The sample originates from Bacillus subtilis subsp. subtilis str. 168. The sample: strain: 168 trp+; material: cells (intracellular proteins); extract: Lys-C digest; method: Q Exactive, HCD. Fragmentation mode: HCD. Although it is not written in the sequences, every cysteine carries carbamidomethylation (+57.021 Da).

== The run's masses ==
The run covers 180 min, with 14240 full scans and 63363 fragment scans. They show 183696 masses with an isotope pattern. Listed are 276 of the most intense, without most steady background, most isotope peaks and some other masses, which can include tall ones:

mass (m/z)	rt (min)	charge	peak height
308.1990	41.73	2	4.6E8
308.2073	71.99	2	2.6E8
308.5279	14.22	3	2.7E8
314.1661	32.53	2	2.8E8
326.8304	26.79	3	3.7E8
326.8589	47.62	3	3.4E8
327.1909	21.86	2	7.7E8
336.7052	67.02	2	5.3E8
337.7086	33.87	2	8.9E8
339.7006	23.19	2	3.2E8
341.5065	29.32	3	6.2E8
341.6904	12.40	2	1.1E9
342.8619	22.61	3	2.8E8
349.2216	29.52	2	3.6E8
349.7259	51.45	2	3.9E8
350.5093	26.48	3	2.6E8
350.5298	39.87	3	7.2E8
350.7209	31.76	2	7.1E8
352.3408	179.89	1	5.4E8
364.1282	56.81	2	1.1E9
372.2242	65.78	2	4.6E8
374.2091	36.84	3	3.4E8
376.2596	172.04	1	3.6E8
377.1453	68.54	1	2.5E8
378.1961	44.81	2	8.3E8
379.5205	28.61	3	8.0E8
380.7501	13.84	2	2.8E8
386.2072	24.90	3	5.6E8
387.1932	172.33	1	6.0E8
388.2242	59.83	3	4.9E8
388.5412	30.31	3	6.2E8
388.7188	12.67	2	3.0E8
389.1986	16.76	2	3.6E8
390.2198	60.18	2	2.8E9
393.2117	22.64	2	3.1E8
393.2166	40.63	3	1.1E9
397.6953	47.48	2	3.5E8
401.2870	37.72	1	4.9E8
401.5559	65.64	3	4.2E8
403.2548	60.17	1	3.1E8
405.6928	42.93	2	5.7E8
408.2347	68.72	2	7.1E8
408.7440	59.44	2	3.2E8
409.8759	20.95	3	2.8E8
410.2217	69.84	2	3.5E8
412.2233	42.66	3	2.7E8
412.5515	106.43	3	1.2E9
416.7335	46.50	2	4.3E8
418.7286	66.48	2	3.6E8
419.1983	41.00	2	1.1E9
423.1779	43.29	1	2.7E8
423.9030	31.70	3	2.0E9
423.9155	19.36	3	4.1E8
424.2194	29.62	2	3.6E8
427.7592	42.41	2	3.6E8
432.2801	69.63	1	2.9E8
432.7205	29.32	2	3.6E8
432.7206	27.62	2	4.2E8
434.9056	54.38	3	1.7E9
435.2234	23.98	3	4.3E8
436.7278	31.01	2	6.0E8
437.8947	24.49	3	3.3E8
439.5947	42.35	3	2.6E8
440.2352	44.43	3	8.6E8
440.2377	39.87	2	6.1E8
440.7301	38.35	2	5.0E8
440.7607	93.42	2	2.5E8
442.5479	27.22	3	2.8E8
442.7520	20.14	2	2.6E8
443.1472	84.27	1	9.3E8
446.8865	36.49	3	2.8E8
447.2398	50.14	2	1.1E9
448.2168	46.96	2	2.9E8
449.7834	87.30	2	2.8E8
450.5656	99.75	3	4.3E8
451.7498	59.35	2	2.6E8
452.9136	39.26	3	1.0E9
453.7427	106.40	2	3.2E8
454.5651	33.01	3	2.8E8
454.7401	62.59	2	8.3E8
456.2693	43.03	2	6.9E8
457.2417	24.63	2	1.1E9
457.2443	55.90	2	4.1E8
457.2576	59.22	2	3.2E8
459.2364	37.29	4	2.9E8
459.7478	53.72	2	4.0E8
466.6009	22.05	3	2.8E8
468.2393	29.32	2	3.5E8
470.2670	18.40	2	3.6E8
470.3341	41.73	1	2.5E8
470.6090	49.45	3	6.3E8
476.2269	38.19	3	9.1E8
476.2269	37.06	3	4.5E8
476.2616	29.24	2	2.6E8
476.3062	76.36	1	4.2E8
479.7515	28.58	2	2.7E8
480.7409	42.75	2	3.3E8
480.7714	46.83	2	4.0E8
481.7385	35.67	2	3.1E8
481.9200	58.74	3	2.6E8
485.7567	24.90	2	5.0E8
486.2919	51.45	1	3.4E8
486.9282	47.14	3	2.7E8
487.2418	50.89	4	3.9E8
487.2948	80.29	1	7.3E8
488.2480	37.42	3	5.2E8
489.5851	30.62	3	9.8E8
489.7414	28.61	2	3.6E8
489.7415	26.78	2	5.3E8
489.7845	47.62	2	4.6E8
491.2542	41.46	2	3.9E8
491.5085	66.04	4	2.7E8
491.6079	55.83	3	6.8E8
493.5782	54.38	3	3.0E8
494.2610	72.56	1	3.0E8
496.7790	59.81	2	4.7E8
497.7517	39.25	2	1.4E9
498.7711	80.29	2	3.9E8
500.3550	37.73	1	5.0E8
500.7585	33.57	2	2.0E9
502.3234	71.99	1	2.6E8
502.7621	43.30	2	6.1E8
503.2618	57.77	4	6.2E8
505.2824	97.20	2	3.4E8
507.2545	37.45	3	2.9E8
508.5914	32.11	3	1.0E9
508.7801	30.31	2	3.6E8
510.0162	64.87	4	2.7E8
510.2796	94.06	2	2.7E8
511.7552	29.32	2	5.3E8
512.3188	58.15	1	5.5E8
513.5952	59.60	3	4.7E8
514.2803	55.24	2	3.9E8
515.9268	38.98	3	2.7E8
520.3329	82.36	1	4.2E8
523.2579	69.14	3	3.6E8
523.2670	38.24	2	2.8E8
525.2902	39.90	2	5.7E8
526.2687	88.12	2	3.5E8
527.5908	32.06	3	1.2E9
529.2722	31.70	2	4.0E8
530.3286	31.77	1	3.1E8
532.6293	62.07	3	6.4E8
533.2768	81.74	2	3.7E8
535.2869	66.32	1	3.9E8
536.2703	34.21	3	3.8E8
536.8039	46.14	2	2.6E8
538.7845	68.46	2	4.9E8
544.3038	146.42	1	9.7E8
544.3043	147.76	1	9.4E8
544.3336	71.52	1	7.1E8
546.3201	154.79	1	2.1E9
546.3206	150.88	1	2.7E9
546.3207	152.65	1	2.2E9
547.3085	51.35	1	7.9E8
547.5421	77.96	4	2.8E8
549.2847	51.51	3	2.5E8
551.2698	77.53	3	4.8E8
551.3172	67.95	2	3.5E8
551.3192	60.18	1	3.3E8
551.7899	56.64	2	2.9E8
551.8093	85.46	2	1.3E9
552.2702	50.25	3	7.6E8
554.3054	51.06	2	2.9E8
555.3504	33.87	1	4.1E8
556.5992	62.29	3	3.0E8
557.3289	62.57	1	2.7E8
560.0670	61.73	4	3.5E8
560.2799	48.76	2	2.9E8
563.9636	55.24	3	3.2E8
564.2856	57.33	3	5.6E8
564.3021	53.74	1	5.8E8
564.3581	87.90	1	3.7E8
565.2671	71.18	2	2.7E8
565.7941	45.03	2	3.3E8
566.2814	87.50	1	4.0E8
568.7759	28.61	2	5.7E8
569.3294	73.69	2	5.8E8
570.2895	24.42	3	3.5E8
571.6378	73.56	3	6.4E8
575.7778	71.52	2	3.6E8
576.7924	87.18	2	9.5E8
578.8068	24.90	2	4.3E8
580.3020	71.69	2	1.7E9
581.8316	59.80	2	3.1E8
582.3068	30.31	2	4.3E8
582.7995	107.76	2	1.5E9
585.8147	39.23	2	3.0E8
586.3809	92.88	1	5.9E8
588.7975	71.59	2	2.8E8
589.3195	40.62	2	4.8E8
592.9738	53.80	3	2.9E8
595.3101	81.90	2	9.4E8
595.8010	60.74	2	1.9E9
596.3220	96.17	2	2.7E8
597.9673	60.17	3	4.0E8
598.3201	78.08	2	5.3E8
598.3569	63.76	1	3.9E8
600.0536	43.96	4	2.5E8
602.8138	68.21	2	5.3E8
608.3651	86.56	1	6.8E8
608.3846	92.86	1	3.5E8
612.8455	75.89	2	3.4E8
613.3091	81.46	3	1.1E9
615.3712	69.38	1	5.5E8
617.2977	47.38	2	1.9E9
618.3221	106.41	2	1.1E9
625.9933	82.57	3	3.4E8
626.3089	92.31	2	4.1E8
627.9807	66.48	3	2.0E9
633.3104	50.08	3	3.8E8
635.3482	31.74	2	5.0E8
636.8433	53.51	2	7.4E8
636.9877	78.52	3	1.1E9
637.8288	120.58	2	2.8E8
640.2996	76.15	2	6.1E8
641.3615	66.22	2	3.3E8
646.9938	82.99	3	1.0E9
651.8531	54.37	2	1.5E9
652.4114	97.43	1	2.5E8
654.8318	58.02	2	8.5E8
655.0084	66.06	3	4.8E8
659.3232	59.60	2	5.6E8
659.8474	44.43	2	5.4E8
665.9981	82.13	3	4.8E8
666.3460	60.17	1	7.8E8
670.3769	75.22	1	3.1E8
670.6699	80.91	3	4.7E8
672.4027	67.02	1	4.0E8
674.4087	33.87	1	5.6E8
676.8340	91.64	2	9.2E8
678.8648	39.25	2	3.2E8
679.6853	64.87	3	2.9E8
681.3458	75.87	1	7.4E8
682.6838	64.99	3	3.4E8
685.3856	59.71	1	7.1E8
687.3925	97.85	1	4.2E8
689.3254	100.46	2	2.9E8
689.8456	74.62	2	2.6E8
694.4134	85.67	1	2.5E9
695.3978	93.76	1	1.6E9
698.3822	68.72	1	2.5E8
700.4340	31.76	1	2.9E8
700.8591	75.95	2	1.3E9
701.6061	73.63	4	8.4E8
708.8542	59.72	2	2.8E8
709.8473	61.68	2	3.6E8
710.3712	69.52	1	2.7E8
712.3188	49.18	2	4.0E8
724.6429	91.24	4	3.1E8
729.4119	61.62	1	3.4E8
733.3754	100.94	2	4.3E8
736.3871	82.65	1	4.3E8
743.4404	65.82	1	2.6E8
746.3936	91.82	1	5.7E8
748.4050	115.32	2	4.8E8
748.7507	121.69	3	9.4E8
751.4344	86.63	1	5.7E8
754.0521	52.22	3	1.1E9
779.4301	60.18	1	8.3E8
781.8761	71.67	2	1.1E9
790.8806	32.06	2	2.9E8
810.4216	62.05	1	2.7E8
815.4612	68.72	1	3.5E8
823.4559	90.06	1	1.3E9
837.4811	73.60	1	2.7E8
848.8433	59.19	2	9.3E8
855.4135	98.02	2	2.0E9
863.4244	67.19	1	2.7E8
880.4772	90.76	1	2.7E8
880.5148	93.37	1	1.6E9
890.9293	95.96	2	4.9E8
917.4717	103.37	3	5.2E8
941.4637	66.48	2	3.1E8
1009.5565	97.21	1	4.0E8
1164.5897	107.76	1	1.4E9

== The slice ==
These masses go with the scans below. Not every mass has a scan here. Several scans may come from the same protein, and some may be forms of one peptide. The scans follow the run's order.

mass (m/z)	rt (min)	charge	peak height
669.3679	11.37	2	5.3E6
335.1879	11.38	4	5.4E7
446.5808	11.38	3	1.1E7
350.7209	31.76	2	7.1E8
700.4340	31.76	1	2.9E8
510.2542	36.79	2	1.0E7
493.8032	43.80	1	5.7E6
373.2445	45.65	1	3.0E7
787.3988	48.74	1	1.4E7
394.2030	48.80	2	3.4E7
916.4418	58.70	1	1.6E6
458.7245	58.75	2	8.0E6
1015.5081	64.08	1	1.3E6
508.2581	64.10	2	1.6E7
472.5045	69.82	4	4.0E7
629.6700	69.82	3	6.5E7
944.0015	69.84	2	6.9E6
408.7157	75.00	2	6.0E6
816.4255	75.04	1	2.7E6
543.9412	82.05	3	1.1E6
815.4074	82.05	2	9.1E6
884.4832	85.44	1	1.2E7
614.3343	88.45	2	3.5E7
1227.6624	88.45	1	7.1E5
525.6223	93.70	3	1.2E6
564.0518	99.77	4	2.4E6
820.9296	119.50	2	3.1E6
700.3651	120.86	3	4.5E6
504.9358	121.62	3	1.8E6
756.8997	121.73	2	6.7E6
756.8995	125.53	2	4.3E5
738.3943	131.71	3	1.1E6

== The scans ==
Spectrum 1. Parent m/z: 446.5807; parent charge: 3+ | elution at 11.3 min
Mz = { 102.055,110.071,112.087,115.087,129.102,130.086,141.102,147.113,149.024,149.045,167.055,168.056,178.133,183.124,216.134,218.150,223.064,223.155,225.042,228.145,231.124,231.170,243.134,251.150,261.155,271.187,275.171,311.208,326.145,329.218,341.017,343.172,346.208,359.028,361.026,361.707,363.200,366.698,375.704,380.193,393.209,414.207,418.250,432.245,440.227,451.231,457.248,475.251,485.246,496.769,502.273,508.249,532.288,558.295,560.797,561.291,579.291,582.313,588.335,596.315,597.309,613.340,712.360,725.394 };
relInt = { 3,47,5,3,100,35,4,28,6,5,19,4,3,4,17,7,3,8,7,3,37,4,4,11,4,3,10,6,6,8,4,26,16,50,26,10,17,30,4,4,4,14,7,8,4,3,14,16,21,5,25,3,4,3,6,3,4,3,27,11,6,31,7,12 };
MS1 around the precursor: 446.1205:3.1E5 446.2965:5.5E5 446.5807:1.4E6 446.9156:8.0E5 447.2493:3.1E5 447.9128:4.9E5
Fragment assignments:
- 147.113: y1+
- 218.150: y2+
- 275.171: y3+
- 346.208: y4+
- 475.251: y5+
- 588.335: y6+
- 725.394: y7+
- 363.200: y7++
- 228.145: b2+
- 343.172: b3+
- 414.207: b4+
- 485.246: b5+
- 613.340: b6+
- 375.704: b7++
- 432.245: b8++
- 496.769: b9++
- 532.288: b10++
- 560.797: b11++
- 596.315: b12++
- 129.102: y1-H2O+
- 130.086: y1-NH3+
- 582.313: y12-H2O++
- 326.145: b3-NH3+
- 366.698: b7-H2O++
- 457.248: a5+
- 223.155: int. HL-CO
- 243.134: int. LE
- 251.150: int. HL
- 380.193: int. HLE
- 451.231: int. HLEA
- 102.055: imm. E
- 110.071: imm. H
- 112.087: imm. R-NH3
Candidate sequences:
1. RADAAKHLEAGAK [almost certain, 99%]
Source protein: Glyceraldehyde-3-phosphate dehydrogenase 1 (gapA, P09124)

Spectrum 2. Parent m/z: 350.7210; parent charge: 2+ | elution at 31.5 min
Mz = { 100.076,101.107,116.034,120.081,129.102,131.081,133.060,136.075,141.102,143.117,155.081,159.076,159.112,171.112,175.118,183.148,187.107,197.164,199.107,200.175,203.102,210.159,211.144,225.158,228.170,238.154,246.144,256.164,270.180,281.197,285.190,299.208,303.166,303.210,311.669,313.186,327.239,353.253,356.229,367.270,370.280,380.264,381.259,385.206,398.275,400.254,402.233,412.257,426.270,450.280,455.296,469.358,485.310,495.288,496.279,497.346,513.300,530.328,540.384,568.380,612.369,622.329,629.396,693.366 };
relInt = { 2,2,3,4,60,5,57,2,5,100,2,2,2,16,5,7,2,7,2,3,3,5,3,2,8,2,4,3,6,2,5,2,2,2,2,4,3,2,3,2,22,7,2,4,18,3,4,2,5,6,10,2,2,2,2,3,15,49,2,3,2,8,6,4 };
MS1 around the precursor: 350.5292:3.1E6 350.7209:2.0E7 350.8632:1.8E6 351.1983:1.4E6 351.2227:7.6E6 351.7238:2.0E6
Fragment assignments:
- 133.060: y1+
- 246.144: y2+
- 303.166: y3+
- 402.233: y4+
- 530.328: y5+
- 629.396: y6+
- 171.112: b2+
- 299.208: b3+
- 398.275: b4+
- 455.296: b5+
- 568.380: b6+
- 116.034: y1-NH3+
- 385.206: y4-NH3+
- 513.300: y5-NH3+
- 612.369: y6-NH3+
- 281.197: b3-H2O+
- 380.264: b4-H2O+
- 143.117: a2+
- 370.280: a4+
- 540.384: a6+
- 200.175: int. VK-CO
- 228.170: int. VK
- 270.180: int. VGI
- 285.190: int. KVG
- 327.239: int. VKV
- 101.107: imm. K
Candidate sequences:
1. AVKVGIN [almost certain, 99%]
Source protein: Glyceraldehyde-3-phosphate dehydrogenase 1 (gapA, P09124)

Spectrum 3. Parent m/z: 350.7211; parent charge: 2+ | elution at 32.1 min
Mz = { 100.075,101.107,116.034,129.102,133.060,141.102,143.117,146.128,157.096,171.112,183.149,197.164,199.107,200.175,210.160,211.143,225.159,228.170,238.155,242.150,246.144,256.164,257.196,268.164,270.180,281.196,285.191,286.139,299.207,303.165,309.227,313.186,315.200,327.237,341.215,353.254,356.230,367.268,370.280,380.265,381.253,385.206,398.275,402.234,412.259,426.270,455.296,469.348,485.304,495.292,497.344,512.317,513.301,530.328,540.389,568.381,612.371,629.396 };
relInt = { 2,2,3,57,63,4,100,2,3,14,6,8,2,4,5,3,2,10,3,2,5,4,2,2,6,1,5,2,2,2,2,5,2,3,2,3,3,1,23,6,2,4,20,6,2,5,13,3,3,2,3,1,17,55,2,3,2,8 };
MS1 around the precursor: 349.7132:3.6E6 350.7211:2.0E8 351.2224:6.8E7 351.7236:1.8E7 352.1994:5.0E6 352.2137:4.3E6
Same precursor as scan 2. Shared peaks include scan 2's b5+, b6+, y1+, y2+, y3+, y4+, y5+ and y6+.
Fragment assignments:
- 133.060: y1+
- 246.144: y2+
- 303.165: y3+
- 402.234: y4+
- 530.328: y5+
- 629.396: y6+
- 315.200: y6++
- 171.112: b2+
- 299.207: b3+
- 398.275: b4+
- 455.296: b5+
- 568.381: b6+
- 116.034: y1-NH3+
- 286.139: y3-NH3+
- 385.206: y4-NH3+
- 513.301: y5-NH3+
- 612.371: y6-NH3+
- 281.196: b3-H2O+
- 380.265: b4-H2O+
- 381.253: b4-NH3+
- 143.117: a2+
- 370.280: a4+
- 540.389: a6+
- 129.102: int. VG-CO
- 157.096: int. VG
- 200.175: int. VK-CO
- 228.170: int. VK
- 270.180: int. VGI
- 285.191: int. KVG
- 327.237: int. VKV
- 101.107: imm. K
Candidate sequences:
1. AVKVGIN [almost certain, 99%]
Source protein: Glyceraldehyde-3-phosphate dehydrogenase 1 (gapA, P09124)

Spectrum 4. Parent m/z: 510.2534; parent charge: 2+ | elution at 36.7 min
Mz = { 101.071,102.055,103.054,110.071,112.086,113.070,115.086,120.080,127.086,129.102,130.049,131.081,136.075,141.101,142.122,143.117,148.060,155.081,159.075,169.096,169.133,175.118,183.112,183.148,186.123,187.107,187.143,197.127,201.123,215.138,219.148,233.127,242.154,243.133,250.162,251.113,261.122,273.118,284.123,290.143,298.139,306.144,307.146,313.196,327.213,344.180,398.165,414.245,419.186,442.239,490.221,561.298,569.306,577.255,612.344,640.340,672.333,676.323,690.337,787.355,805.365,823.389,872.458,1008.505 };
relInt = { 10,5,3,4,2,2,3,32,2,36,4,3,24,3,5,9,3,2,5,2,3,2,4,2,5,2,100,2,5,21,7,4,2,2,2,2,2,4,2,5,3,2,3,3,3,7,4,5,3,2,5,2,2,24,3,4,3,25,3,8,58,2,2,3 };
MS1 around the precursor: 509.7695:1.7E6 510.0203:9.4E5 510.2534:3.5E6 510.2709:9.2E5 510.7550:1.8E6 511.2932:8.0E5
Fragment assignments:
- 290.143: y2+
- 419.186: y3+
- 490.221: y4+
- 577.255: y5+
- 676.323: y6+
- 805.365: y7+
- 215.138: b2+
- 344.180: b3+
- 273.118: y2-NH3+
- 787.355: y7-H2O+
- 197.127: b2-H2O+
- 187.143: a2+
- 131.081: int. SA-CO
- 159.075: int. SA
- 169.096: int. VS-H2O
- 187.107: int. VS
- 243.133: int. IE
- 102.055: imm. E
- 112.086: imm. R-NH3
Candidate sequences:
1. TIEVSAERD [almost certain, 99%]
Source protein: Glyceraldehyde-3-phosphate dehydrogenase 1 (gapA, P09124)

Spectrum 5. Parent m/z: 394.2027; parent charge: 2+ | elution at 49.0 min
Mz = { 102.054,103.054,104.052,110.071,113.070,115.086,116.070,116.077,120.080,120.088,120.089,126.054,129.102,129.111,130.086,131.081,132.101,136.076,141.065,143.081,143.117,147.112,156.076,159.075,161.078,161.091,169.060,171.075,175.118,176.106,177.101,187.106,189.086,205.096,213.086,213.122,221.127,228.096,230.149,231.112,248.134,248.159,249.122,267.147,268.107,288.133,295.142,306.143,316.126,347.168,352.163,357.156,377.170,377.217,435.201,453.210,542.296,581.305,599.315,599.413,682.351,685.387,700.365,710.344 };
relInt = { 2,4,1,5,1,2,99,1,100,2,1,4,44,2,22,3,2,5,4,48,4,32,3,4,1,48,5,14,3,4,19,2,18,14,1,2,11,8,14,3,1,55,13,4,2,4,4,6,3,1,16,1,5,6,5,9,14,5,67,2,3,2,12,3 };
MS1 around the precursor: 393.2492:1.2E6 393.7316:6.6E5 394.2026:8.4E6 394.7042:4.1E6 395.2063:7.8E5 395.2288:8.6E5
Fragment assignments:
- 147.112: y1+
- 248.159: y2+
- 542.296: y4+
- 599.315: y5+
- 700.365: y6+
- 189.086: b2+
- 129.102: y1-H2O+
- 130.086: y1-NH3+
- 230.149: y2-H2O+
- 377.217: y3-H2O+
- 581.305: y5-H2O+
- 682.351: y6-H2O+
- 171.075: b2-H2O+
- 228.096: b3-H2O+
- 161.091: a2+
- 131.081: int. TG-CO
- 141.065: int. TG-H2O
- 159.075: int. TG
- 177.101: int. GF-CO
- 205.096: int. GF
- 221.127: int. FT-CO
- 231.112: int. FT-H2O
- 249.122: int. FT
- 267.147: int. FF-CO
- 288.133: int. TGF-H2O
- 295.142: int. FF
- 306.143: int. TGF
- 352.163: int. GFF
- 453.210: int. TGFF
- 120.080: imm. F
Candidate sequences:
1. STGFFTK [almost certain, 99%]
Source protein: Glyceraldehyde-3-phosphate dehydrogenase 1 (gapA, P09124)

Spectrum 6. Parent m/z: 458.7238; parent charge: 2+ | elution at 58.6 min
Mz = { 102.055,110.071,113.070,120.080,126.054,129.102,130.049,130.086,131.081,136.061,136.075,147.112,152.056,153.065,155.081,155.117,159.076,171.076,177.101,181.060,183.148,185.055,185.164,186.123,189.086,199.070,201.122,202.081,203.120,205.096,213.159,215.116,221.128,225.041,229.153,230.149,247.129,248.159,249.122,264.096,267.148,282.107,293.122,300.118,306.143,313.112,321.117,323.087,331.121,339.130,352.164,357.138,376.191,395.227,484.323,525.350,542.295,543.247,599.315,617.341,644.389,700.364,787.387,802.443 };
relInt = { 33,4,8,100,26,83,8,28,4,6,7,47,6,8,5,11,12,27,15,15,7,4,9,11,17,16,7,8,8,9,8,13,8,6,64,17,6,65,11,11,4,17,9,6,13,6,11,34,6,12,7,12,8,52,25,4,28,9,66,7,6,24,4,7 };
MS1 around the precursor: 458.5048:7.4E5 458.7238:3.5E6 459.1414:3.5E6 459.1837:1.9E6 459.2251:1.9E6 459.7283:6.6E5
Against scan 5, the neutral mass is about 129.04 Da heavier. Shared peaks include scan 5's y1+, y2+, y4+, y5+ and y6+.
Fragment assignments:
- 147.112: y1+
- 248.159: y2+
- 395.227: y3+
- 542.295: y4+
- 599.315: y5+
- 700.364: y6+
- 787.387: y7+
- 129.102: y1-H2O+
- 130.086: y1-NH3+
- 230.149: y2-H2O+
- 199.070: b2-H2O+
- 300.118: b3-H2O+
- 357.138: b4-H2O+
- 102.055: a1+
- 189.086: a2+
- 131.081: int. TG-CO
- 159.076: int. TG
- 177.101: int. GF-CO
- 205.096: int. GF
- 221.128: int. FT-CO
- 249.122: int. FT
- 306.143: int. TGF
- 352.164: int. GFF
- 120.080: imm. F
Candidate sequences:
1. ESTGFFTK [almost certain, 99%]
Source protein: Glyceraldehyde-3-phosphate dehydrogenase 1 (gapA, P09124)

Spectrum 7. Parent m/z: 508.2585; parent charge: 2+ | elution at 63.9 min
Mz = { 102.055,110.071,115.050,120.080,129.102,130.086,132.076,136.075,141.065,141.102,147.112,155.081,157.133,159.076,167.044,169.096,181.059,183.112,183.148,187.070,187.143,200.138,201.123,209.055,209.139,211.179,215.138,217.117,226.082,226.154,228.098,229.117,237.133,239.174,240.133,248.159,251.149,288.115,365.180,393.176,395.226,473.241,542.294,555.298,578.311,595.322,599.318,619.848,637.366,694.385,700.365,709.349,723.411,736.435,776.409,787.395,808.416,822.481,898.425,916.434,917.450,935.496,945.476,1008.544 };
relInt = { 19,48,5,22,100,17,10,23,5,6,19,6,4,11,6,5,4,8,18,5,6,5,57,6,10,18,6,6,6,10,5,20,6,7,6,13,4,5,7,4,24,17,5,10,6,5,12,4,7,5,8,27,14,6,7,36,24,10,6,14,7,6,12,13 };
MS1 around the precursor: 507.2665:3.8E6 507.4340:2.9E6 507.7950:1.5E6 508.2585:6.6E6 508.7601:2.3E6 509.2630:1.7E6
Relative to scan 6, this peptide measures about 99.07 Da heavier. Recurring here: scan 6's y1+, y2+, y3+, y4+, y5+, y6+ and y7+.
Fragment assignments:
- 147.112: y1+
- 248.159: y2+
- 395.226: y3+
- 542.294: y4+
- 599.318: y5+
- 700.365: y6+
- 787.395: y7+
- 916.434: y8+
- 229.117: b2+
- 129.102: y1-H2O+
- 130.086: y1-NH3+
- 898.425: y8-H2O+
- 201.123: a2+
- 393.176: int. STGF
- 102.055: imm. E
- 120.080: imm. F
Candidate sequences:
1. VESTGFFTK [almost certain, 99%]
Source protein: Glyceraldehyde-3-phosphate dehydrogenase 1 (gapA, P09124)

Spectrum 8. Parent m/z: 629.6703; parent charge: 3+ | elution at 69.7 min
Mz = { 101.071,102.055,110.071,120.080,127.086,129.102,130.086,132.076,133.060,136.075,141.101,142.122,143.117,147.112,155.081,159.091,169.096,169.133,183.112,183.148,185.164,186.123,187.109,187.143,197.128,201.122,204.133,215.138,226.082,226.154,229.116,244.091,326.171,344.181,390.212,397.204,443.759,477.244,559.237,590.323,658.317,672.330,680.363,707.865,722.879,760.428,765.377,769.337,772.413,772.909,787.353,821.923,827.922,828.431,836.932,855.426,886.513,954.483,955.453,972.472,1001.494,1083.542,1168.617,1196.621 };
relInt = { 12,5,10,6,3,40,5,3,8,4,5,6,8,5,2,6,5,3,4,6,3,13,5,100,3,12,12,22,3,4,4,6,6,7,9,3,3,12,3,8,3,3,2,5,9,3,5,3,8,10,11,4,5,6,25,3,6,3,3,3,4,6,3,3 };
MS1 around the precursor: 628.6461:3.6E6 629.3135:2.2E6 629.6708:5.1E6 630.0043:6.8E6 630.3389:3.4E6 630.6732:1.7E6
Fragment assignments:
- 147.112: y1+
- 204.133: y2+
- 390.212: y3+
- 477.244: y4+
- 590.323: y5+
- 886.513: y8+
- 443.759: y8++
- 722.879: y13++
- 772.413: y14++
- 836.932: y15++
- 215.138: b2+
- 344.181: b3+
- 1001.494: b9+
- 129.102: y1-H2O+
- 130.086: y1-NH3+
- 186.123: y2-H2O+
- 187.109: y2-NH3+
- 827.922: y15-H2O++
- 197.128: b2-H2O+
- 326.171: b3-H2O+
- 187.143: a2+
- 141.101: int. PA-CO
- 169.096: int. PA
- 183.112: int. LS-H2O
- 201.122: int. LS
- 229.116: int. EV
- 102.055: imm. E
- 159.091: imm. W
- 772.909: y14++ M+1
- 828.431: y15-H2O++ M+1
Candidate sequences:
1. TIEVSAERDPAKLSWGK [almost certain, 99%]
Source protein: Glyceraldehyde-3-phosphate dehydrogenase 1 (gapA, P09124)

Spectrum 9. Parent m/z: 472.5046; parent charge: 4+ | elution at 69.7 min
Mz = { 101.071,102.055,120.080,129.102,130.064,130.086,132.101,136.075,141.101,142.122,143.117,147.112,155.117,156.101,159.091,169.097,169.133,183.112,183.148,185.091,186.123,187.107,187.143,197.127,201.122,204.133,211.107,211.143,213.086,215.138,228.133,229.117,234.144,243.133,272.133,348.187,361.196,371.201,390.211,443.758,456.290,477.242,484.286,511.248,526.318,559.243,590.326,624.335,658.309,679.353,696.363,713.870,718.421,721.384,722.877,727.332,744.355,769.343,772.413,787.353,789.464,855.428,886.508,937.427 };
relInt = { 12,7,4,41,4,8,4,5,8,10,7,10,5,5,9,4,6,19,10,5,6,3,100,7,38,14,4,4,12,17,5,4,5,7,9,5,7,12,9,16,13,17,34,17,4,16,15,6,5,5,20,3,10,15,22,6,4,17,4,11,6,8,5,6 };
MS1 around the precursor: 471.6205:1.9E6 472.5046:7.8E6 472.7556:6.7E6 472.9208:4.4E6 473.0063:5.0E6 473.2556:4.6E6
Same neutral mass as scan 8, in a different charge state and at about the same time. Recurring here: scan 8's y2+, y3+, y4+, y5+, y8+, y8++, y13++ and y14++.
Fragment assignments:
- 147.112: y1+
- 204.133: y2+
- 390.211: y3+
- 477.242: y4+
- 590.326: y5+
- 718.421: y6+
- 789.464: y7+
- 886.508: y8+
- 443.758: y8++
- 722.877: y13++
- 772.413: y14++
- 215.138: b2+
- 129.102: y1-H2O+
- 130.086: y1-NH3+
- 186.123: y2-H2O+
- 187.107: y2-NH3+
- 713.870: y13-H2O++
- 197.127: b2-H2O+
- 187.143: a2+
- 102.055: imm. E
- 159.091: imm. W
Candidate sequences:
1. TIEVSAERDPAKLSWGK [almost certain, 99%]
Source protein: Glyceraldehyde-3-phosphate dehydrogenase 1 (gapA, P09124)

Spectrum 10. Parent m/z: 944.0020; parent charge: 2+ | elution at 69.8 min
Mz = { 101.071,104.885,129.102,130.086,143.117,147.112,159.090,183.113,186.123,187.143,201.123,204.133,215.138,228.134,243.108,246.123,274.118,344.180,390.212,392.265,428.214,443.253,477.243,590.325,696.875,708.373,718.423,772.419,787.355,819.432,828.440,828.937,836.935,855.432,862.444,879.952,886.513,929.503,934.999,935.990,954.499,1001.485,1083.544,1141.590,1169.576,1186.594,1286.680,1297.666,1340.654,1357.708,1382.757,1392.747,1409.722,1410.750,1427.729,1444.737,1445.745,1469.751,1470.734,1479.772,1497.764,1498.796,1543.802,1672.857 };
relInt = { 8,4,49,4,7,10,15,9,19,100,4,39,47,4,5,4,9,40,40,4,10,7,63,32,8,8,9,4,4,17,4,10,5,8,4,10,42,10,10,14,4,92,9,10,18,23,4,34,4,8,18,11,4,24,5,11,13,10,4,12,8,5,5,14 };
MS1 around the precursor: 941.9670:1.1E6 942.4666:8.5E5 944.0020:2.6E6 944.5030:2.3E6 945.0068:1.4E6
Same neutral mass as scan 9, in a different charge state and at about the same time. Recurring here: scan 9's y1+, y2+, y3+, y4+, y5+, y6+, y8+ and y14++.
Fragment assignments:
- 147.112: y1+
- 204.133: y2+
- 390.212: y3+
- 477.243: y4+
- 590.325: y5+
- 718.423: y6+
- 886.513: y8+
- 1286.680: y11+
- 1357.708: y12+
- 1444.737: y13+
- 1543.802: y14+
- 772.419: y14++
- 1672.857: y15+
- 836.935: y15++
- 215.138: b2+
- 344.180: b3+
- 443.253: b4+
- 1001.485: b9+
- 1169.576: b11+
- 1297.666: b12+
- 1410.750: b13+
- 129.102: y1-H2O+
- 130.086: y1-NH3+
- 186.123: y2-H2O+
- 1427.729: y13-NH3+
- 1392.747: b13-H2O+
- 696.875: b13-H2O++
- 1479.772: b14-H2O+
- 187.143: a2+
- 1382.757: a13+
- 934.999: p-H2O++
- 183.113: int. LS-H2O
- 201.123: int. LS
- 246.123: int. SW-CO
- 274.118: int. SW
- 159.090: imm. W
- 1445.745: y13+ M+1
Candidate sequences:
1. TIEVSAERDPAKLSWGK [almost certain, 99%]
Source protein: Glyceraldehyde-3-phosphate dehydrogenase 1 (gapA, P09124)

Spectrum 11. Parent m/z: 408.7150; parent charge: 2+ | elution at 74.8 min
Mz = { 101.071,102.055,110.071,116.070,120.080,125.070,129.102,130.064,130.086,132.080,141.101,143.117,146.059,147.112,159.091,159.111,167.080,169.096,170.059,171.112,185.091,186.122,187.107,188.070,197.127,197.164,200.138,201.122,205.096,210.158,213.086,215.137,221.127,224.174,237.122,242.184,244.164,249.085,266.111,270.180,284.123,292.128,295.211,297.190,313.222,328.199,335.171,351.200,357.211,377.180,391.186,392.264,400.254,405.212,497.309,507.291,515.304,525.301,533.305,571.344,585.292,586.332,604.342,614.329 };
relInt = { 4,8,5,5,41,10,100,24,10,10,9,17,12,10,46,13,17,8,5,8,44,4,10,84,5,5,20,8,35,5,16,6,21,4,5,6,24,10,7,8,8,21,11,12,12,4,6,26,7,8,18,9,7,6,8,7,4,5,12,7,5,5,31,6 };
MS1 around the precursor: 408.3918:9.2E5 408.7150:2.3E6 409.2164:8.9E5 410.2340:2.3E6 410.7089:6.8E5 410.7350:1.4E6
Fragment assignments:
- 205.096: y1+
- 292.128: y2+
- 405.212: y3+
- 533.305: y4+
- 604.342: y5+
- 351.200: y6++
- 213.086: b2+
- 284.123: b3+
- 525.301: b5+
- 586.332: y5-H2O+
- 266.111: b3-H2O+
- 507.291: b5-H2O+
- 185.091: a2+
- 497.309: a5+
- 297.190: int. PAK
- 313.222: int. AKL
- 400.254: int. AKLS
- 159.091: imm. W
Candidate sequences:
1. DPAKLSW [almost certain, 99%]
Source protein: Glyceraldehyde-3-phosphate dehydrogenase 1 (gapA, P09124)

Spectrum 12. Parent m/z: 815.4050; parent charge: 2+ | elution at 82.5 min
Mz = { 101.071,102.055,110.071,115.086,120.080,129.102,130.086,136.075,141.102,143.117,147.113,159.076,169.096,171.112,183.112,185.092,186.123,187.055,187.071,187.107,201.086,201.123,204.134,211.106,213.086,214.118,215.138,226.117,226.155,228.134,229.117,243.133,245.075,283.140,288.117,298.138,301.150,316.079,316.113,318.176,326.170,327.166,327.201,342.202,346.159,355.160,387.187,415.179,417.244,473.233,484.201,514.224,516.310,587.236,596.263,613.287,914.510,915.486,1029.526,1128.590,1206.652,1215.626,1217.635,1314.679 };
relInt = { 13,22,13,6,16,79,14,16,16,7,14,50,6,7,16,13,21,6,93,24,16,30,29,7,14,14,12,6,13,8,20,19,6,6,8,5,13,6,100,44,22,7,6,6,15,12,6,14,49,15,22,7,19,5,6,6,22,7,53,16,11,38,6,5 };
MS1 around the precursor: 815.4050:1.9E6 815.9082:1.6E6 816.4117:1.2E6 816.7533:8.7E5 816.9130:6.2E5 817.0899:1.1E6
Fragment assignments:
- 147.113: y1+
- 204.134: y2+
- 318.176: y3+
- 417.244: y4+
- 516.310: y5+
- 914.510: y9+
- 1029.526: y10+
- 1128.590: y11+
- 1215.626: y12+
- 1314.679: y13+
- 187.071: b2+
- 316.113: b3+
- 415.179: b4+
- 129.102: y1-H2O+
- 130.086: y1-NH3+
- 186.123: y2-H2O+
- 187.107: y2-NH3+
- 301.150: y3-NH3+
- 484.201: b5-H2O+
- 159.076: a2+
- 288.117: a3+
- 387.187: a4+
- 201.086: int. AE
- 201.123: int. EV-CO
- 211.106: int. EV-H2O
- 214.118: int. VN
- 228.134: int. NL
- 229.117: int. EV
- 327.201: int. NLV
- 102.055: imm. E
Candidate sequences:
1. DAEVSVDGNNLVVNGK [almost certain, 99%]
Source protein: Glyceraldehyde-3-phosphate dehydrogenase 1 (gapA, P09124)

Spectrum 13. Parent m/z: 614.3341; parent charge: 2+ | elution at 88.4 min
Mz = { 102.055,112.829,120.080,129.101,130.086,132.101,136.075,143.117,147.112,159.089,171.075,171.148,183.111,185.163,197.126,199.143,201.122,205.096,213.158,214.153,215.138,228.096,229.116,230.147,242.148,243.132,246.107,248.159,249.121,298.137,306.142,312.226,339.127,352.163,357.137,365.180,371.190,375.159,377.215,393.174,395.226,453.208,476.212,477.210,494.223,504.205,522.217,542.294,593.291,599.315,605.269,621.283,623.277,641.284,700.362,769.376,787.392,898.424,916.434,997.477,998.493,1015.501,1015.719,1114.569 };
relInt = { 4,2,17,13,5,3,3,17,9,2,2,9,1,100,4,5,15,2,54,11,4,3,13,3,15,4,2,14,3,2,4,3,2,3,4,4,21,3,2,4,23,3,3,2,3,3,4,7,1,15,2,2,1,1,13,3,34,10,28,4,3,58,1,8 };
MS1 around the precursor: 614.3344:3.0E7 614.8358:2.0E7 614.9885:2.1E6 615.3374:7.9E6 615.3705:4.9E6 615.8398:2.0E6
Relative to scan 7, this peptide measures about 212.15 Da heavier. Recurring here: scan 7's y1+, y2+, y3+, y4+, y5+, y6+, y7+ and y8+.
Fragment assignments:
- 147.112: y1+
- 248.159: y2+
- 395.226: y3+
- 542.294: y4+
- 599.315: y5+
- 700.362: y6+
- 787.392: y7+
- 916.434: y8+
- 1015.501: y9+
- 1114.569: y10+
- 213.158: b2+
- 312.226: b3+
- 129.101: y1-H2O+
- 130.086: y1-NH3+
- 230.147: y2-H2O+
- 377.215: y3-H2O+
- 769.376: y7-H2O+
- 898.424: y8-H2O+
- 185.163: a2+
- 171.148: int. VV-CO
- 199.143: int. VV
- 201.122: int. VE-CO
- 205.096: int. GF
- 228.096: int. STG-H2O
- 229.116: int. VE
- 246.107: int. STG
- 249.121: int. FT
- 306.142: int. TGF
- 352.163: int. GFF
- 393.174: int. STGF
- 453.208: int. TGFF
- 102.055: imm. E
- 120.080: imm. F
Candidate sequences:
1. IVVESTGFFTK [almost certain, 99%]
Source protein: Glyceraldehyde-3-phosphate dehydrogenase 1 (gapA, P09124)

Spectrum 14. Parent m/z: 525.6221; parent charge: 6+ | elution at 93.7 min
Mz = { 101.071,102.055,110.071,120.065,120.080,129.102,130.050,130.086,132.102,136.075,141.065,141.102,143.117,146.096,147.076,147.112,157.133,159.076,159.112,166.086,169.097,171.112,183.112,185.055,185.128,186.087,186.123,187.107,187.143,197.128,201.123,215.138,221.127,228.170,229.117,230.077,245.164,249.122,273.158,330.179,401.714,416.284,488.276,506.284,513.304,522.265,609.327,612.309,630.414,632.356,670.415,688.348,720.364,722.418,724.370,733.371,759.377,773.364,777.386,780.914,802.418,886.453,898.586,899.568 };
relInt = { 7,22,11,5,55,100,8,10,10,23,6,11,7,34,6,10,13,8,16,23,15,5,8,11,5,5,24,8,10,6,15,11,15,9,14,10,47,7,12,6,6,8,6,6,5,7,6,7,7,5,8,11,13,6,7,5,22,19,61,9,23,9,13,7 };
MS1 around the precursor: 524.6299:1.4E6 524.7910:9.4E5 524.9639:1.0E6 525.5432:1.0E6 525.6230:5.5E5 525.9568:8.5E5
Fragment assignments: none made
Candidate sequences: unidentified

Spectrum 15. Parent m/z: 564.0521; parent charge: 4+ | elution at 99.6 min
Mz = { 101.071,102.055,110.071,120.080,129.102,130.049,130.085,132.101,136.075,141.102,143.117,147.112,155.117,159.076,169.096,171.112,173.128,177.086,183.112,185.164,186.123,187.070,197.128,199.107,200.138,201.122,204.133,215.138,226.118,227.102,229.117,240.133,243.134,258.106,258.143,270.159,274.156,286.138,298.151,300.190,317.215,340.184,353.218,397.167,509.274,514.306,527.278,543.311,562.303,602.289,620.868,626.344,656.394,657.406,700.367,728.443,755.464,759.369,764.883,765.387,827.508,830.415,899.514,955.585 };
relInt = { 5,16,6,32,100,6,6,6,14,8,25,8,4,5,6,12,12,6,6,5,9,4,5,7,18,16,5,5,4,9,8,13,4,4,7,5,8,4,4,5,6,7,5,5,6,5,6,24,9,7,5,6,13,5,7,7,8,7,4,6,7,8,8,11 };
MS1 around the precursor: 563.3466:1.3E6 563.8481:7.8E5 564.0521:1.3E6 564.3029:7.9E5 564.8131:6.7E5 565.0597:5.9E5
Fragment assignments:
- 147.112: y1+
- 700.367: y13++
- 764.883: y14++
- 527.278: b5+
- 626.344: b6+
- 129.102: y1-H2O+
- 130.085: y1-NH3+
- 200.138: y2-H2O+
- 201.122: y2-NH3+
- 397.167: b4-NH3+
- 509.274: b5-H2O+
- 101.071: a1+
- 102.055: imm. E
- 120.080: imm. F
- 765.387: y14++ M+1
Candidate sequences:
1. QGVEIVVESTGFFTKRADAAK [highly likely, 90%]
Source protein: Glyceraldehyde-3-phosphate dehydrogenase 1 (gapA, P09124)

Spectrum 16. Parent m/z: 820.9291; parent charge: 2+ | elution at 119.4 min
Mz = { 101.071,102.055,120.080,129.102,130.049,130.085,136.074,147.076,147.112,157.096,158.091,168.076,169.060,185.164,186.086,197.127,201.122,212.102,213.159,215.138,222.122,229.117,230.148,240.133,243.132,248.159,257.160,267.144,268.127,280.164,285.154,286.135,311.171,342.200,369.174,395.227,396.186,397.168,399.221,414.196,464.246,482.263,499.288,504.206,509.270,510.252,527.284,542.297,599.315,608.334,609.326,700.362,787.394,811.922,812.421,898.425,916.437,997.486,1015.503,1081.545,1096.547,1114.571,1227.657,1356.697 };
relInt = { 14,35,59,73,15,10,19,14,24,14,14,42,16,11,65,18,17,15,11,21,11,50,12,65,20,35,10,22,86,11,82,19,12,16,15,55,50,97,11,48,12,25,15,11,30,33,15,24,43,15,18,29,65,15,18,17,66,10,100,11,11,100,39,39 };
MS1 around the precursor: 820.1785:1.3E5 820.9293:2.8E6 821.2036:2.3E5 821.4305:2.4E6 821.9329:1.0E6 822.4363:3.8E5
Against scan 13, the neutral mass is about 413.19 Da heavier. The peaks in common include that scan's y3+, y4+, y5+, y6+, y7+, y8+, y9+ and y10+.
Fragment assignments:
- 147.112: y1+
- 248.159: y2+
- 395.227: y3+
- 542.297: y4+
- 599.315: y5+
- 700.362: y6+
- 787.394: y7+
- 916.437: y8+
- 1015.503: y9+
- 1114.571: y10+
- 1227.657: y11+
- 1356.697: y12+
- 186.086: b2+
- 285.154: b3+
- 414.196: b4+
- 527.284: b5+
- 129.102: y1-H2O+
- 130.085: y1-NH3+
- 230.148: y2-H2O+
- 898.425: y8-H2O+
- 997.486: y9-H2O+
- 168.076: b2-H2O+
- 169.060: b2-NH3+
- 267.144: b3-H2O+
- 268.127: b3-NH3+
- 396.186: b4-H2O+
- 397.168: b4-NH3+
- 509.270: b5-H2O+
- 510.252: b5-NH3+
- 608.334: b6-H2O+
- 609.326: b6-NH3+
- 1081.545: b11-H2O+
- 101.071: a1+
- 158.091: a2+
- 257.160: a3+
- 499.288: a5+
- 811.922: p-H2O++
- 157.096: int. GV
- 185.164: int. IV-CO
- 201.122: int. VE-CO
- 213.159: int. IV
- 215.138: int. EI-CO
- 229.117: int. VE
- 243.132: int. EI
- 342.200: int. VEI
- 399.221: int. GVEI
- 102.055: imm. E
- 120.080: imm. F
- 812.421: p-H2O++ M+1
Candidate sequences:
1. QGVEIVVESTGFFTK [almost certain, 99%]
Source protein: Glyceraldehyde-3-phosphate dehydrogenase 1 (gapA, P09124)

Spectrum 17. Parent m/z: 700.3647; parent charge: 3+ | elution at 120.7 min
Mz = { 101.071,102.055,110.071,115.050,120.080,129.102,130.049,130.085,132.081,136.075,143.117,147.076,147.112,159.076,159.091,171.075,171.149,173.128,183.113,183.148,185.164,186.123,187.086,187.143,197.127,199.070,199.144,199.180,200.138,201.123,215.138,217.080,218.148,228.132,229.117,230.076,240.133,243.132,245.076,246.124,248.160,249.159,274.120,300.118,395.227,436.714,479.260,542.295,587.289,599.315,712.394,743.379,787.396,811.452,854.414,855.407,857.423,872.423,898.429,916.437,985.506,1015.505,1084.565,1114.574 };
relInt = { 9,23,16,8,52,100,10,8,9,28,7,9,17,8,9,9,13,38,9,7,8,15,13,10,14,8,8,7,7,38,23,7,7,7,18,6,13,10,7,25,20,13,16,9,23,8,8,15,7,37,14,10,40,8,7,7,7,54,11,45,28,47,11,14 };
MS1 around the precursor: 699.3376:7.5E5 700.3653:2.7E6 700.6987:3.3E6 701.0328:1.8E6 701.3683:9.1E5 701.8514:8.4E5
Against scan 16, this peptide measures about 458.23 Da heavier. Recurring here: scan 16's y2+, y3+, y4+, y5+, y7+, y8+, y9+ and y10+. Moved by the same mass: that scan's b3+ to 743.379 (b7+ here), b4+ to 872.423 (b8+ here), b5+ to 985.506 (b9+ here).
Fragment assignments:
- 147.112: y1+
- 248.160: y2+
- 395.227: y3+
- 542.295: y4+
- 599.315: y5+
- 787.396: y7+
- 916.437: y8+
- 1015.505: y9+
- 1114.574: y10+
- 274.120: b2+
- 587.289: b5+
- 743.379: b7+
- 872.423: b8+
- 436.714: b8++
- 985.506: b9+
- 1084.565: b10+
- 129.102: y1-H2O+
- 130.085: y1-NH3+
- 898.429: y8-H2O+
- 854.414: b8-H2O+
- 246.124: a2+
- 159.076: int. TG
- 171.149: int. VV-CO
- 186.123: int. GK
- 199.070: int. ES-H2O
- 199.144: int. VV
- 201.123: int. VE-CO
- 215.138: int. EI-CO
- 217.080: int. ES
- 229.117: int. VE
- 243.132: int. EI
- 101.071: imm. Q
- 102.055: imm. E
- 120.080: imm. F
- 159.091: imm. W
Candidate sequences:
1. SWGKQGVEIVVESTGFFTK [almost certain, 99%]
Source protein: Glyceraldehyde-3-phosphate dehydrogenase 1 (gapA, P09124)

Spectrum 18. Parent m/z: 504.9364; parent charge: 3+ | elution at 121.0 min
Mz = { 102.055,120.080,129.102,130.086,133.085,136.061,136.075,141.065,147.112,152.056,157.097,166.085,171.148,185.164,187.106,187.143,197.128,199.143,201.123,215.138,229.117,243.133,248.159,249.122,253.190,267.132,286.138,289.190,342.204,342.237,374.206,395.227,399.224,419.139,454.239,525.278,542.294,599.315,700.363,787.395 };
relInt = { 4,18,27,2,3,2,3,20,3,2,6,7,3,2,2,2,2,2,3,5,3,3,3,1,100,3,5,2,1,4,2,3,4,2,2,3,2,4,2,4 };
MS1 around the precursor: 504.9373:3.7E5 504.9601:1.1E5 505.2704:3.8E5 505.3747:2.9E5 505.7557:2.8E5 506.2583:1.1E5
Against scan 16, this peptide measures about 128.06 Da lighter. Shared peaks include that scan's y1+, y2+, y3+, y4+, y5+, y6+ and y7+. Shifted by that mass: scan 16's b3+ to 157.097 (b2+ here), b4+ to 286.138 (b3+ here), b5+ to 399.224 (b4+ here).
Fragment assignments:
- 147.112: y1+
- 248.159: y2+
- 395.227: y3+
- 542.294: y4+
- 599.315: y5+
- 700.363: y6+
- 787.395: y7+
- 157.097: b2+
- 286.138: b3+
- 399.224: b4+
- 130.086: y1-NH3+
- 129.102: a2+
- 102.055: imm. E
- 120.080: imm. F
Candidate sequences:
1. GVEIVVESTGFFTK [almost certain, 99%]
Source protein: Glyceraldehyde-3-phosphate dehydrogenase 1 (gapA, P09124)

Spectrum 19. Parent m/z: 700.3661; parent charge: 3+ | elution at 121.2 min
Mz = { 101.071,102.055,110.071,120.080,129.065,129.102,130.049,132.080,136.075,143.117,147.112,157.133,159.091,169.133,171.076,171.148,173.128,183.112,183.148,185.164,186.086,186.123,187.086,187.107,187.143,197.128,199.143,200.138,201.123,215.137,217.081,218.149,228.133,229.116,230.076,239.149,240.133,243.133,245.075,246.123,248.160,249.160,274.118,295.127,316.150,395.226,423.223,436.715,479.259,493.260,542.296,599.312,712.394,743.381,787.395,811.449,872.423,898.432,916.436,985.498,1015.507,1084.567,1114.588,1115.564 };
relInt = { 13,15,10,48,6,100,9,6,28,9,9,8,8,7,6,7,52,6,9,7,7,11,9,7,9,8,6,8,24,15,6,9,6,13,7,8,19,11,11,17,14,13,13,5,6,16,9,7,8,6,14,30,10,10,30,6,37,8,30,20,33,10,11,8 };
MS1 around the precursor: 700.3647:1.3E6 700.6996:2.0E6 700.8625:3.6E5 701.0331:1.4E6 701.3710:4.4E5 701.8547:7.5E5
Same precursor as scan 17. Shared peaks include that scan's y1+, y2+, y3+, y4+, y5+, y7+, y8+ and y9+.
Fragment assignments:
- 147.112: y1+
- 248.160: y2+
- 395.226: y3+
- 542.296: y4+
- 599.312: y5+
- 787.395: y7+
- 916.436: y8+
- 1015.507: y9+
- 274.118: b2+
- 743.381: b7+
- 872.423: b8+
- 436.715: b8++
- 985.498: b9+
- 493.260: b9++
- 1084.567: b10+
- 129.102: y1-H2O+
- 898.432: y8-H2O+
- 246.123: a2+
- 316.150: int. VES
- 101.071: imm. Q
- 102.055: imm. E
- 120.080: imm. F
- 159.091: imm. W
Candidate sequences:
1. SWGKQGVEIVVESTGFFTK [almost certain, 99%]
Source protein: Glyceraldehyde-3-phosphate dehydrogenase 1 (gapA, P09124)

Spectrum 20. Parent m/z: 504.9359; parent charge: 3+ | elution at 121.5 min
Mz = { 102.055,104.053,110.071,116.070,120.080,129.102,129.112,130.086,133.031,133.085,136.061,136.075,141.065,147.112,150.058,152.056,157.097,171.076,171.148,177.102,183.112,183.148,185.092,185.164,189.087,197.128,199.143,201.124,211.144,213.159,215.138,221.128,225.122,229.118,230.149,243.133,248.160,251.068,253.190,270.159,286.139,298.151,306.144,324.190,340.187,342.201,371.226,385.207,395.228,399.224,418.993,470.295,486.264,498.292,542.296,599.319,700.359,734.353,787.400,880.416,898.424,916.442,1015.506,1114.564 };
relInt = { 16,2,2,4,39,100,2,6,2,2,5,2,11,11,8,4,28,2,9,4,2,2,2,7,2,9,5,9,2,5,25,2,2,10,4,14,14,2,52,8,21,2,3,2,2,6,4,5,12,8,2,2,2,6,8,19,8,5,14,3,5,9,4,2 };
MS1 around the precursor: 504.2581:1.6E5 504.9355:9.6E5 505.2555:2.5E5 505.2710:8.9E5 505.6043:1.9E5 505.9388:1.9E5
The same precursor as scan 18. Recurring here: that scan's b4+, y1+, y2+, y3+, y4+, y5+, y6+ and y7+.
Fragment assignments:
- 147.112: y1+
- 248.160: y2+
- 395.228: y3+
- 542.296: y4+
- 599.319: y5+
- 700.359: y6+
- 787.400: y7+
- 916.442: y8+
- 1015.506: y9+
- 1114.564: y10+
- 157.097: b2+
- 286.139: b3+
- 399.224: b4+
- 498.292: b5+
- 130.086: y1-NH3+
- 230.149: y2-H2O+
- 116.070: y2-NH3++
- 898.424: y8-H2O+
- 129.102: a2+
- 371.226: a4+
- 470.295: a5+
- 171.076: int. ST-H2O
- 171.148: int. VV-CO
- 185.164: int. IV-CO
- 189.087: int. ST
- 199.143: int. VV
- 201.124: int. VE-CO
- 213.159: int. IV
- 215.138: int. EI-CO
- 225.122: int. EI-H2O
- 229.118: int. VE
- 243.133: int. EI
- 306.144: int. TGF
- 324.190: int. VEI-H2O
- 342.201: int. VEI
- 102.055: imm. E
- 120.080: imm. F
Candidate sequences:
1. GVEIVVESTGFFTK [almost certain, 99%]
Source protein: Glyceraldehyde-3-phosphate dehydrogenase 1 (gapA, P09124)

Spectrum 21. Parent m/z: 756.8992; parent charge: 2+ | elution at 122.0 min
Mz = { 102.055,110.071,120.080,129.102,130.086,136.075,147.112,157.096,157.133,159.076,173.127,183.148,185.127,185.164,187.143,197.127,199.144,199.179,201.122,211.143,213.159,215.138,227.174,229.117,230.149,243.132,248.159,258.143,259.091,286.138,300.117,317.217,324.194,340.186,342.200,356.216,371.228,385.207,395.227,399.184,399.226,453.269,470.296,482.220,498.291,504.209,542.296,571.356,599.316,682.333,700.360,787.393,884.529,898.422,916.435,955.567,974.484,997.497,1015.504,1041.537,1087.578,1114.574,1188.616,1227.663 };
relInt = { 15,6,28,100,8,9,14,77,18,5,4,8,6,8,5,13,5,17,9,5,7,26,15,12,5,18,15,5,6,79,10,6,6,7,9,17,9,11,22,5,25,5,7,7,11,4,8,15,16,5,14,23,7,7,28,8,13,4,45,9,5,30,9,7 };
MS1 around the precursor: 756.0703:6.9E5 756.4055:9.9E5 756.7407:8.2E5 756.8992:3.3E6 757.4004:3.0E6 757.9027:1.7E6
Same neutral mass as scan 20, at another charge and at about the same time. Shared peaks include that scan's y3+, y4+, y5+, y6+, y7+, y8+, y9+ and y10+.
Fragment assignments:
- 147.112: y1+
- 248.159: y2+
- 395.227: y3+
- 542.296: y4+
- 599.316: y5+
- 700.360: y6+
- 787.393: y7+
- 916.435: y8+
- 1015.504: y9+
- 1114.574: y10+
- 1227.663: y11+
- 157.096: b2+
- 286.138: b3+
- 399.226: b4+
- 498.291: b5+
- 130.086: y1-NH3+
- 230.149: y2-H2O+
- 898.422: y8-H2O+
- 997.497: y9-H2O+
- 129.102: a2+
- 258.143: a3+
- 371.228: a4+
- 470.296: a5+
- 159.076: int. TG
- 185.164: int. IV-CO
- 199.144: int. VV
- 201.122: int. VE-CO
- 213.159: int. IV
- 215.138: int. EI-CO
- 229.117: int. VE
- 243.132: int. EI
- 342.200: int. VEI
- 102.055: imm. E
- 120.080: imm. F
Candidate sequences:
1. GVEIVVESTGFFTK [almost certain, 99%]
Source protein: Glyceraldehyde-3-phosphate dehydrogenase 1 (gapA, P09124)

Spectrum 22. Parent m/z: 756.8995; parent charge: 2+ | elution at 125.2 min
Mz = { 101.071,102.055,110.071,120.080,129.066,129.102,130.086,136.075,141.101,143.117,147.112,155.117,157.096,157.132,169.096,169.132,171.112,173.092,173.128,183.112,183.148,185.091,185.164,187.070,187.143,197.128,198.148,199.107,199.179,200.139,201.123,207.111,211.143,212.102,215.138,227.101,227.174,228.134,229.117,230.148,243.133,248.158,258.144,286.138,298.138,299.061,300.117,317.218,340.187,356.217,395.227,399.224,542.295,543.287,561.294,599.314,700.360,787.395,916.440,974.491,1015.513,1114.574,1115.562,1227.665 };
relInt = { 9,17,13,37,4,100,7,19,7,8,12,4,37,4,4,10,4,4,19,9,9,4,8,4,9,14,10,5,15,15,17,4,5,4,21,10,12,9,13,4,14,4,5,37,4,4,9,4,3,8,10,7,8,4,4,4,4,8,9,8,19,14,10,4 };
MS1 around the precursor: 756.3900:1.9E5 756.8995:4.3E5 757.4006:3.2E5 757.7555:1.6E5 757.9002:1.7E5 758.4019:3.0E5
The same precursor as scan 21, but 3 min later. Recurring here: that scan's y4+, y5+, y6+, y7+, y8+, y9+, y10+ and y11+.
Fragment assignments:
- 147.112: y1+
- 248.158: y2+
- 395.227: y3+
- 542.295: y4+
- 599.314: y5+
- 700.360: y6+
- 787.395: y7+
- 916.440: y8+
- 1015.513: y9+
- 1114.574: y10+
- 1227.665: y11+
- 157.096: b2+
- 286.138: b3+
- 399.224: b4+
- 130.086: y1-NH3+
- 230.148: y2-H2O+
- 129.102: a2+
- 258.144: a3+
- 201.123: int. VE-CO
- 215.138: int. EI-CO
- 229.117: int. VE
- 243.133: int. EI
- 102.055: imm. E
- 120.080: imm. F
Candidate sequences:
1. GVEIVVESTGFFTK [almost certain, 99%]
Source protein: Glyceraldehyde-3-phosphate dehydrogenase 1 (gapA, P09124)

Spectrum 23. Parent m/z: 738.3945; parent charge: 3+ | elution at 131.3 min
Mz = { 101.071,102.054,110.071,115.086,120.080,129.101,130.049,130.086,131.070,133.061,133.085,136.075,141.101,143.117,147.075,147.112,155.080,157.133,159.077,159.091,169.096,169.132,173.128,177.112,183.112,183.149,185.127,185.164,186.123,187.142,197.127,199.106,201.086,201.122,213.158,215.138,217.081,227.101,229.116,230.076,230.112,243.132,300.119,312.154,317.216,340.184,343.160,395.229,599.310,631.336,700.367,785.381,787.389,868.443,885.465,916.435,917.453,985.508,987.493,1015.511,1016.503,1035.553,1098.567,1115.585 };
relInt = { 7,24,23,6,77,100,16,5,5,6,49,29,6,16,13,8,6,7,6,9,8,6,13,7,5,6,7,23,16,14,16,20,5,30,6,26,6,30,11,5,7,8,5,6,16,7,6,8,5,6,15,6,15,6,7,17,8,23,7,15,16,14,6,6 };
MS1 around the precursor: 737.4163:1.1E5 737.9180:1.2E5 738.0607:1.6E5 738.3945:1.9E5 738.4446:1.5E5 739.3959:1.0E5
Fragment assignments:
- 147.112: y1+
- 395.229: y3+
- 599.310: y5+
- 787.389: y7+
- 916.435: y8+
- 1015.511: y9+
- 201.122: b2+
- 700.367: b6+
- 985.508: b9+
- 1098.567: b10+
- 129.101: y1-H2O+
- 130.086: y1-NH3+
- 183.112: b2-H2O+
- 173.128: a2+
- 101.071: imm. Q
- 102.054: imm. E
- 120.080: imm. F
- 159.091: imm. W
Candidate sequences:
1. LSWGKQGVEIVVESTGFFTK at M+1 [highly likely, 90%]
Source protein: Glyceraldehyde-3-phosphate dehydrogenase 1 (gapA, P09124)

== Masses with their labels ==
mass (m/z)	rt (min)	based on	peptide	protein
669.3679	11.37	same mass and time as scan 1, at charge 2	RADAAKHLEAGAK	gapA
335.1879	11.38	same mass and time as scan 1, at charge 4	RADAAKHLEAGAK	gapA
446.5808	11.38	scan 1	RADAAKHLEAGAK	gapA
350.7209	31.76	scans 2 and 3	AVKVGIN	gapA
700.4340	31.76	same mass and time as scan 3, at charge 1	AVKVGIN	gapA
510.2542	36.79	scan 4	TIEVSAERD	gapA
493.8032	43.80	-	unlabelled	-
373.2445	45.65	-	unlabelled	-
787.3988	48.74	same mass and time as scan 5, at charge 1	STGFFTK	gapA
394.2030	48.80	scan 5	STGFFTK	gapA
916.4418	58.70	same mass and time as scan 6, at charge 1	ESTGFFTK	gapA
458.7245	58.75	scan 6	ESTGFFTK	gapA
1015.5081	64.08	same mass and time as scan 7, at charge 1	VESTGFFTK	gapA
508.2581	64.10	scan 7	VESTGFFTK	gapA
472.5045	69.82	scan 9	TIEVSAERDPAKLSWGK	gapA
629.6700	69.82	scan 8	TIEVSAERDPAKLSWGK	gapA
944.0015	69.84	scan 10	TIEVSAERDPAKLSWGK	gapA
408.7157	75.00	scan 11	DPAKLSW	gapA
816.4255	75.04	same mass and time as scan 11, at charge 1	DPAKLSW	gapA
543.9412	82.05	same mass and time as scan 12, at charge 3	DAEVSVDGNNLVVNGK	gapA
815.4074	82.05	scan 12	DAEVSVDGNNLVVNGK	gapA
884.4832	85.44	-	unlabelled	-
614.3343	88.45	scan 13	IVVESTGFFTK	gapA
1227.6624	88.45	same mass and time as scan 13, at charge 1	IVVESTGFFTK	gapA
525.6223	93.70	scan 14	unlabelled	-
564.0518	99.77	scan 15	QGVEIVVESTGFFTKRADAAK	gapA
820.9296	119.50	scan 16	QGVEIVVESTGFFTK	gapA
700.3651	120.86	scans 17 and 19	SWGKQGVEIVVESTGFFTK	gapA
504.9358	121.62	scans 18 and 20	GVEIVVESTGFFTK	gapA
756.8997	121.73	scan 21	GVEIVVESTGFFTK	gapA
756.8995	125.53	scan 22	GVEIVVESTGFFTK	gapA
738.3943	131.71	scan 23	LSWGKQGVEIVVESTGFFTK at M+1	gapA

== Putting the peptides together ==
- Scans 1, 2, 3, 4, 5, 6, 7, 8, 9, 10, 11, 12, 13, 15, 16, 17, 18, 19, 20, 21, 22 and 23: 15 peptides of Glyceraldehyde-3-phosphate dehydrogenase 1 (gapA, P09124). These scans cover residues 2-8 and 55-115 of its 335 residues.